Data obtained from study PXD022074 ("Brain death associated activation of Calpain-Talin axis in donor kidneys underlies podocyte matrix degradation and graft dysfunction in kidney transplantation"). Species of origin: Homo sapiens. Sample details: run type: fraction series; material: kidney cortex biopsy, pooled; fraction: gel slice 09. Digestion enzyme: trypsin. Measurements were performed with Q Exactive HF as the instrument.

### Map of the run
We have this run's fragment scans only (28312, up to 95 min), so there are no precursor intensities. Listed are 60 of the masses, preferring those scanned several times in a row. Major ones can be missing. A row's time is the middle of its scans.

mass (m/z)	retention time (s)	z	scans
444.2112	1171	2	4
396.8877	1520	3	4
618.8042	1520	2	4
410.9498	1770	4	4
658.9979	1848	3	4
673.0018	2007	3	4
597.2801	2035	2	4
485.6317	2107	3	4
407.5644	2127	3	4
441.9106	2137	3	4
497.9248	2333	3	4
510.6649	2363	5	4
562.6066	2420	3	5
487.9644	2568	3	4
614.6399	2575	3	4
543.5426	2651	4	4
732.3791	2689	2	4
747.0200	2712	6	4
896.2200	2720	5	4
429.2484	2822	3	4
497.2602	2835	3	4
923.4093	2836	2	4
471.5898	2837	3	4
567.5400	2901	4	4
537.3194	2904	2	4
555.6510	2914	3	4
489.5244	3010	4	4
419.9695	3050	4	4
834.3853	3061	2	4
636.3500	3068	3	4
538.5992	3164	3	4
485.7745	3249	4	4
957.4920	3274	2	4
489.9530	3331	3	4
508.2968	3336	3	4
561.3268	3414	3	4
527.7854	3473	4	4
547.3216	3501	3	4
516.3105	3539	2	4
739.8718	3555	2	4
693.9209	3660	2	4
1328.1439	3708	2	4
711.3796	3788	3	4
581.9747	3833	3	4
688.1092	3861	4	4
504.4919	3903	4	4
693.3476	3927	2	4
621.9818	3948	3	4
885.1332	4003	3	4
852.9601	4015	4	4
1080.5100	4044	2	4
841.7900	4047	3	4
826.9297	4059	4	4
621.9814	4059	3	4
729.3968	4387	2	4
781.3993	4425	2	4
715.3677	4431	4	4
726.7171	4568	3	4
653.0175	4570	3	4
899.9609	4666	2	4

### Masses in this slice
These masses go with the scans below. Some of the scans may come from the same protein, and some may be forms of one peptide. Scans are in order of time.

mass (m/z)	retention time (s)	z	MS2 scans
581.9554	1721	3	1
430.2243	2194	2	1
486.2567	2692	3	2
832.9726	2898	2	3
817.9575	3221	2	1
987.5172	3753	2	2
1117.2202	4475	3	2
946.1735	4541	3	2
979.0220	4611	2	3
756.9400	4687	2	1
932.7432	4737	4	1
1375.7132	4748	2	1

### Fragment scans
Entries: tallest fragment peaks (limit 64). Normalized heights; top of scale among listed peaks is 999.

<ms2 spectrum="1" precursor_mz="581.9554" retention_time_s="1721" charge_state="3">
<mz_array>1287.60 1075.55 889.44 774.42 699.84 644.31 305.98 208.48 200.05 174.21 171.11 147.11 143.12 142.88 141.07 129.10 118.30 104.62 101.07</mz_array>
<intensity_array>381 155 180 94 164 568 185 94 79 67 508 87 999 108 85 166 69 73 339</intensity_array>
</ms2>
Peak identities: 147.11 -> y1+, 774.42 -> y7+, 889.44 -> y8+, 1075.55 -> y10+, 1287.60 -> y12+, 644.31 -> y12++, 171.11 -> b2+, 129.10 -> y1-H2O+, 699.84 -> y13-NH3++, 143.12 -> a2+, 101.07 -> imm Q
Proposed peptide: AVASQPDSVDAAERAEK
Estimated confidence: high, 90%
Source protein: 4'-phosphopantetheine phosphatase (PANK4, Q9NVE7)

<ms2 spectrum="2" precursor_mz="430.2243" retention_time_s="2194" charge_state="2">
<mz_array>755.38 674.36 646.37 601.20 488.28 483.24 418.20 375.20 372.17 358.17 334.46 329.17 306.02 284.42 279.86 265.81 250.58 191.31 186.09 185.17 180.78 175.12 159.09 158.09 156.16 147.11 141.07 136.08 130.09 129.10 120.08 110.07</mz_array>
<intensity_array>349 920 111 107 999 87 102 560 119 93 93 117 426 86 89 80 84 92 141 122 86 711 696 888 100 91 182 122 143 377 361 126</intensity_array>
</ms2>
Peak identities: 175.12 -> y1+, 375.20 -> y3+, 488.28 -> y4+, 674.36 -> y5+, 186.09 -> b2+, 372.17 -> b3+, 358.17 -> y3-NH3+, 329.17 -> y5-NH3++, 158.09 -> a2+, 159.09 -> imm W
Proposed peptide: NAWLAER
Estimated confidence: high, 95%
Source protein: 4'-phosphopantetheine phosphatase (PANK4, Q9NVE7)

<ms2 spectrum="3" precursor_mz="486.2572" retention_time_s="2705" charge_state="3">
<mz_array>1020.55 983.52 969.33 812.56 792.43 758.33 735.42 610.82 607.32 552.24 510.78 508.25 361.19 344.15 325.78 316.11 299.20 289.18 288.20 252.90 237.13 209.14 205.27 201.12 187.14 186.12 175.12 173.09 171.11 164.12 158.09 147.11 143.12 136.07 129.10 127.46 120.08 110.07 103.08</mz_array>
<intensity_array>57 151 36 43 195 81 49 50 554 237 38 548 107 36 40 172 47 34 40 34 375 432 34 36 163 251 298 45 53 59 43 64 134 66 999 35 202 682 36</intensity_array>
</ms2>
Peak identities: 175.12 -> y1+, 361.19 -> y3+, 508.25 -> y4+, 607.32 -> y5+, 735.42 -> y6+, 792.43 -> y7+, 1020.55 -> y9+, 510.78 -> y9++, 610.82 -> y11++, 237.13 -> b2+, 552.24 -> b5+, 158.09 -> y1-NH3+, 344.15 -> y3-NH3+, 209.14 -> a2+, 143.12 -> internal-VA-CO, 171.11 -> internal-VA, 186.12 -> internal-GK, 316.11 -> internal-AED, 110.07 -> imm H, 120.08 -> imm F
Proposed peptide: HVAEDLGKVFGER
Estimated confidence: very high, 99%
Source protein: Trifunctional enzyme subunit alpha, mitochondrial (HADHA, P40939)

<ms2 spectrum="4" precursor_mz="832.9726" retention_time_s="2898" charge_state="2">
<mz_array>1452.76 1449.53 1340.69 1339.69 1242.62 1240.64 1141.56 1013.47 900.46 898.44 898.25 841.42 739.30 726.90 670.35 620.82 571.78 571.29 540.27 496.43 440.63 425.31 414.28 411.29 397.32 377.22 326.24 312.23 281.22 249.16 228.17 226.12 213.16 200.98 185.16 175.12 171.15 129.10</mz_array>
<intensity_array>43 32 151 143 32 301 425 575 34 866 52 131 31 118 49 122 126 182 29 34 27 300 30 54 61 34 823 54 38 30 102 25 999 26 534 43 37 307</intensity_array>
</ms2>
Peak identities: 175.12 -> y1+, 377.22 -> y3+, 540.27 -> y4+, 841.42 -> y7+, 898.44 -> y8+, 1013.47 -> y9+, 1141.56 -> y10+, 571.29 -> y10++, 1240.64 -> y11+, 620.82 -> y11++, 1339.69 -> y12+, 670.35 -> y12++, 1452.76 -> y13+, 726.90 -> y13++, 213.16 -> b2+, 326.24 -> b3+, 425.31 -> b4+, 185.16 -> a2+, 397.32 -> a4+, 228.17 -> internal-VK, 312.23 -> internal-IVV, 1340.69 -> y12+ isotope
Proposed peptide: VIIVVKDGPGFYTTR
Estimated confidence: very high, 99%
Source protein: Trifunctional enzyme subunit alpha, mitochondrial (HADHA, P40939)

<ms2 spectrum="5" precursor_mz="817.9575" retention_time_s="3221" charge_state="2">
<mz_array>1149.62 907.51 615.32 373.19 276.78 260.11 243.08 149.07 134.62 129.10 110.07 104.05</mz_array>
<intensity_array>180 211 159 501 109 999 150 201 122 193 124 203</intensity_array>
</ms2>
Peak identities: 907.51 -> y8+, 260.11 -> b2+, 373.19 -> b3+, 615.32 -> b5+, 129.10 -> y1-H2O+, 243.08 -> b2-NH3+, 104.05 -> imm M
Proposed peptide: MQLLEIITTEKTSK
Estimated confidence: high, 90%
Source protein: Trifunctional enzyme subunit alpha, mitochondrial (HADHA, P40939)

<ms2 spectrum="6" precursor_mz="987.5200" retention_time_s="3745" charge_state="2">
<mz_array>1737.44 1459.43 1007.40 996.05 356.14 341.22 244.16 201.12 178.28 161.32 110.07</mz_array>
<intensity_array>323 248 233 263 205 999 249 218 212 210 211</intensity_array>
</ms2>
Peak identities: 244.16 -> y2+, 341.22 -> y3+, 1007.40 -> b9+, 201.12 -> a2+
Proposed peptide: DLNSDM[+15.9949]DSILASLKLPPK isolated at M+1
Estimated confidence: low, 60%
Source protein: Trifunctional enzyme subunit alpha, mitochondrial (HADHA, P40939), if the peptide is right

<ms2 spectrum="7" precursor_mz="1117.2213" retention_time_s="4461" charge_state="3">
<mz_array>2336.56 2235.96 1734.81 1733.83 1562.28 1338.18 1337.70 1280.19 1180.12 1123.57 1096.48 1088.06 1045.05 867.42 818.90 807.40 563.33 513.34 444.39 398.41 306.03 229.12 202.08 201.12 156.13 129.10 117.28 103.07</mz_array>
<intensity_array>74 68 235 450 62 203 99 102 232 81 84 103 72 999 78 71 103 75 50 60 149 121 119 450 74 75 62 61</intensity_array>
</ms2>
Peak identities: 563.33 -> y4+, 807.40 -> y6+, 1096.48 -> y9+, 818.90 -> y14++, 1733.83 -> y15+, 867.42 -> y15++, 1088.06 -> y19++, 1123.57 -> y20++, 1180.12 -> y21++, 1280.19 -> y23++, 1337.70 -> y24++, 229.12 -> b2+, 201.12 -> a2+, 202.08 -> internal-NS
Proposed peptide: DLNSDMDSILASLKLPPKSEVSSDEDIQFR
Estimated confidence: high, 90%
Source protein: Trifunctional enzyme subunit alpha, mitochondrial (HADHA, P40939)

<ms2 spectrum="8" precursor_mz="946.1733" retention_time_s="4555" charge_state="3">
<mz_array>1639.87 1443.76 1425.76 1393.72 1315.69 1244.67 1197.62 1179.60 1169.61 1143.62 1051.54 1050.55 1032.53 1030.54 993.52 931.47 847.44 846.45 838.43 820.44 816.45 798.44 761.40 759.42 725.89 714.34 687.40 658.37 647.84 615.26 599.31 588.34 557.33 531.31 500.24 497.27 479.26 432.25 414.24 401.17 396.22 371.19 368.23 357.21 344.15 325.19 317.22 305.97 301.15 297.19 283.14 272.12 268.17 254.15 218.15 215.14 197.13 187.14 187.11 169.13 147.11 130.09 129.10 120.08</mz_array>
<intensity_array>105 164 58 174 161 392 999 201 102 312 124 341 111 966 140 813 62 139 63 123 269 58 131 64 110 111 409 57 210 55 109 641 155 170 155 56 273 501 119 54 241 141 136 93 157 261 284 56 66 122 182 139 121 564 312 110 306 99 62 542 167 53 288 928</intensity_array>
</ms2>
Peak identities: 147.11 -> y1+, 218.15 -> y2+, 317.22 -> y3+, 432.25 -> y4+, 531.31 -> y5+, 588.34 -> y6+, 687.40 -> y7+, 816.45 -> y8+, 931.47 -> y9+, 1030.54 -> y10+, 1143.62 -> y11+, 1244.67 -> y12+, 1315.69 -> y13+, 1443.76 -> y15+, 1639.87 -> y17+, 820.44 -> y17++, 357.21 -> b3+, 557.33 -> b5+, 658.37 -> b6+, 759.42 -> b7+, 846.45 -> b8+, 993.52 -> b9+, 497.27 -> b9++, 1050.55 -> b10+, 1197.62 -> b11+, 599.31 -> b11++, 647.84 -> b12++, 1393.72 -> b13+, 725.89 -> b14++, 761.40 -> b15++, 847.44 -> b17++, 129.10 -> y1-H2O+, 130.09 -> y1-NH3+, 414.24 -> y4-H2O+, 798.44 -> y8-H2O+, 1425.76 -> y15-H2O+, 1032.53 -> b10-H2O+, 1179.60 -> b11-H2O+, 838.43 -> b17-H2O++, 169.13 -> internal-PV-CO, 187.14 -> internal-LT-CO, 197.13 -> internal-PV, 215.14 -> internal-LT, 254.15 -> internal-PVG, 272.12 -> internal-GVD, 301.15 -> internal-GAAT, 325.19 -> internal-PVGA, 344.15 -> internal-VDE, 371.19 -> internal-VGVD, 396.22 -> internal-PVGAA, 401.17 -> internal-DEVG, 120.08 -> imm F
Proposed peptide: KLDSLTTSFGFPVGAATLVDEVGVDVAK
Estimated confidence: very high, 99%
Source protein: Trifunctional enzyme subunit alpha, mitochondrial (HADHA, P40939)

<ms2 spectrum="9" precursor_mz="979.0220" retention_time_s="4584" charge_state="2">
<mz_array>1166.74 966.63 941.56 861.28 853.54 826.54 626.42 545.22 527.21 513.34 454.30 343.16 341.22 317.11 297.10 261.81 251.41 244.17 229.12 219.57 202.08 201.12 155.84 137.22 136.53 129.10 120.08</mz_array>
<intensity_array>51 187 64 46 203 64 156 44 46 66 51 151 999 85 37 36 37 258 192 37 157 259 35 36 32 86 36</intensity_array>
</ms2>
Peak identities: 244.17 -> y2+, 341.22 -> y3+, 454.30 -> y4+, 853.54 -> y8+, 966.63 -> y9+, 1166.74 -> y11+, 229.12 -> b2+, 343.16 -> b3+, 545.22 -> b5+, 129.10 -> y1-H2O+, 527.21 -> b5-H2O+, 201.12 -> a2+, 202.08 -> internal-NS, 317.11 -> internal-NSD
Proposed peptide: DLNSDMDSILASLKLPPK
Estimated confidence: very high, 99%
Source protein: Trifunctional enzyme subunit alpha, mitochondrial (HADHA, P40939)

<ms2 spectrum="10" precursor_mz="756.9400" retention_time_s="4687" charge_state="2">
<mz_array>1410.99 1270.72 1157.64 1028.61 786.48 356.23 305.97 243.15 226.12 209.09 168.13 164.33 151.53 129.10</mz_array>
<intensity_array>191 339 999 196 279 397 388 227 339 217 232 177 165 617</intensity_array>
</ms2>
Peak identities: 786.48 -> y7+, 1028.61 -> y9+, 1157.64 -> y10+, 1270.72 -> y11+, 243.15 -> b2+, 356.23 -> b3+, 226.12 -> b2-NH3+
Proposed peptide: NKIEELLASLLNR
Estimated confidence: high, 90%
Source protein: DNA polymerase iota (POLI, Q9UNA4)

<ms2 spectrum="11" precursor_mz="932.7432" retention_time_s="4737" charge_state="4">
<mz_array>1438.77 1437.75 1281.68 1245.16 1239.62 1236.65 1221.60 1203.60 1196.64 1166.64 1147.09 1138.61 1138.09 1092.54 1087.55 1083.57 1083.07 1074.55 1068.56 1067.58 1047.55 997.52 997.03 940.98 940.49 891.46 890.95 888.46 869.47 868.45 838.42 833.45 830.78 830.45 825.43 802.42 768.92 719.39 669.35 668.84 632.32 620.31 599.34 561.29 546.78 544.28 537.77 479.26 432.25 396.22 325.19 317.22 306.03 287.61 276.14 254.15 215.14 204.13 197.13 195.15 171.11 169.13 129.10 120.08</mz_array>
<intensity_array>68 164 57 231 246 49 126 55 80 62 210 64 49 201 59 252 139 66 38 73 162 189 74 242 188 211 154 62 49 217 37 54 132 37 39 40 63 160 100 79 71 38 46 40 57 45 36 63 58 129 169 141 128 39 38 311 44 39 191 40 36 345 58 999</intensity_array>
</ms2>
Peak identities: 204.13 -> y2+, 317.22 -> y3+, 432.25 -> y4+, 561.29 -> y5+, 632.32 -> y6+, 868.45 -> y8+, 1067.58 -> y10+, 1166.64 -> y11+, 1281.68 -> y12+, 1437.75 -> y14+, 719.39 -> y14++, 768.92 -> y15++, 833.45 -> y16++, 890.95 -> y17++, 940.49 -> y18++, 997.03 -> y19++, 1047.55 -> y20++, 1083.07 -> y21++, 1147.09 -> y23++, 1196.64 -> y24++, 1245.16 -> y25++, 830.45 -> y25+++, 171.11 -> b1+, 599.34 -> b5+, 888.46 -> b8+, 1092.54 -> b10+, 546.78 -> b10++, 1239.62 -> b11+, 620.31 -> b11++, 668.84 -> b12++, 129.10 -> y1-H2O+, 1138.09 -> y23-H2O++, 1138.61 -> y23-NH3++, 1236.65 -> y25-NH3++, 1074.55 -> b10-H2O+, 537.77 -> b10-H2O++, 1221.60 -> b11-H2O+, 1087.55 -> b21-H2O++, 169.13 -> internal-PV-CO, 197.13 -> internal-PV, 215.14 -> internal-LT, 254.15 -> internal-PVG, 325.19 -> internal-PVGA, 396.22 -> internal-PVGAA, 120.08 -> imm F, 891.46 -> y17++ isotope, 1083.57 -> y21++ isotope
Proposed peptide: [+42.0106]-KLDSLTTSFGFPVGAATLVDEVGVDVAKHVAEDLGK
Estimated confidence: moderate, 80%
Source protein: Trifunctional enzyme subunit alpha, mitochondrial (HADHA, P40939), if the peptide is right

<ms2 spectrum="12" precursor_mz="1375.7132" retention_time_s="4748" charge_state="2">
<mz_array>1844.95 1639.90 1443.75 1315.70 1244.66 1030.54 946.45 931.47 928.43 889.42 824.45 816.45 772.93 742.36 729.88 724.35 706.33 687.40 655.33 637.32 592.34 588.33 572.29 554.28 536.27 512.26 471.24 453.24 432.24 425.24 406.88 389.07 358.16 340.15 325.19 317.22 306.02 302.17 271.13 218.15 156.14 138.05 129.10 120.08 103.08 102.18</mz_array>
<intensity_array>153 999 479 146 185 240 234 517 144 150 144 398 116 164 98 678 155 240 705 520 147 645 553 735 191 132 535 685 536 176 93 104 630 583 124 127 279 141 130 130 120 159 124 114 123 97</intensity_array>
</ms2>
Compared with scan 8, this peptide measures about 86.09 Da lighter. Recurring here: scan 8's y6+, y7+, y8+, y9+, y10+, y12+, y13+ and y17+. Moved by the same mass: scan 8's b3+ to 271.13 (b2+ here), b5+ to 471.24 (b4+ here), b6+ to 572.29 (b5+ here).
Peak identities: 218.15 -> y2+, 317.22 -> y3+, 432.24 -> y4+, 588.33 -> y6+, 687.40 -> y7+, 816.45 -> y8+, 931.47 -> y9+, 1030.54 -> y10+, 1244.66 -> y12+, 1315.70 -> y13+, 1639.90 -> y17+, 271.13 -> b2+, 358.16 -> b3+, 471.24 -> b4+, 572.29 -> b5+, 129.10 -> y1-H2O+, 340.15 -> b3-H2O+, 453.24 -> b4-H2O+, 554.28 -> b5-H2O+, 655.33 -> b6-H2O+, 742.36 -> b7-H2O+, 946.45 -> b9-H2O+, 302.17 -> internal-SLT, 325.19 -> internal-PVGA, 120.08 -> imm F
Proposed peptide: [+42.0106]-LDSLTTSFGFPVGAATLVDEVGVDVAK
Estimated confidence: high, 90%
Source protein: Trifunctional enzyme subunit alpha, mitochondrial (HADHA, P40939)

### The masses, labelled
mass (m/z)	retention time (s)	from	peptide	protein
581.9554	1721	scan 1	AVASQPDSVDAAERAEK	PANK4
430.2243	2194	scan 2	NAWLAER	PANK4
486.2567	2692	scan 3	HVAEDLGKVFGER	HADHA
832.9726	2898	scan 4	VIIVVKDGPGFYTTR	HADHA
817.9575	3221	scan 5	MQLLEIITTEKTSK	HADHA
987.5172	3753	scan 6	DLNSDM[+15.9949]DSILASLKLPPK isolated at M+1 (uncertain)	HADHA, if the peptide is right
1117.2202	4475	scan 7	DLNSDMDSILASLKLPPKSEVSSDEDIQFR	HADHA
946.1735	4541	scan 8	KLDSLTTSFGFPVGAATLVDEVGVDVAK	HADHA
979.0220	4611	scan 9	DLNSDMDSILASLKLPPK	HADHA
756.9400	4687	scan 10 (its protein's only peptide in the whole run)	NKIEELLASLLNR	POLI (rests on one peptide)
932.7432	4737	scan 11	[+42.0106]-KLDSLTTSFGFPVGAATLVDEVGVDVAKHVAEDLGK (uncertain)	HADHA, if the peptide is right
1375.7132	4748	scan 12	[+42.0106]-LDSLTTSFGFPVGAATLVDEVGVDVAK	HADHA

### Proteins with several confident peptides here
- Scans 1 and 2: 2 peptides of 4'-phosphopantetheine phosphatase (PANK4, Q9NVE7). These scans cover residues 463-479 and 750-756 of its 773 residues.
- Scans 3, 4, 5, 7, 8, 9 and 12: 7 peptides of Trifunctional enzyme subunit alpha, mitochondrial (HADHA, P40939). These scans cover residues 506-519, 535-549, 570-610 and 647-676 of its 763 residues. Scans 6 and 11 may belong here too.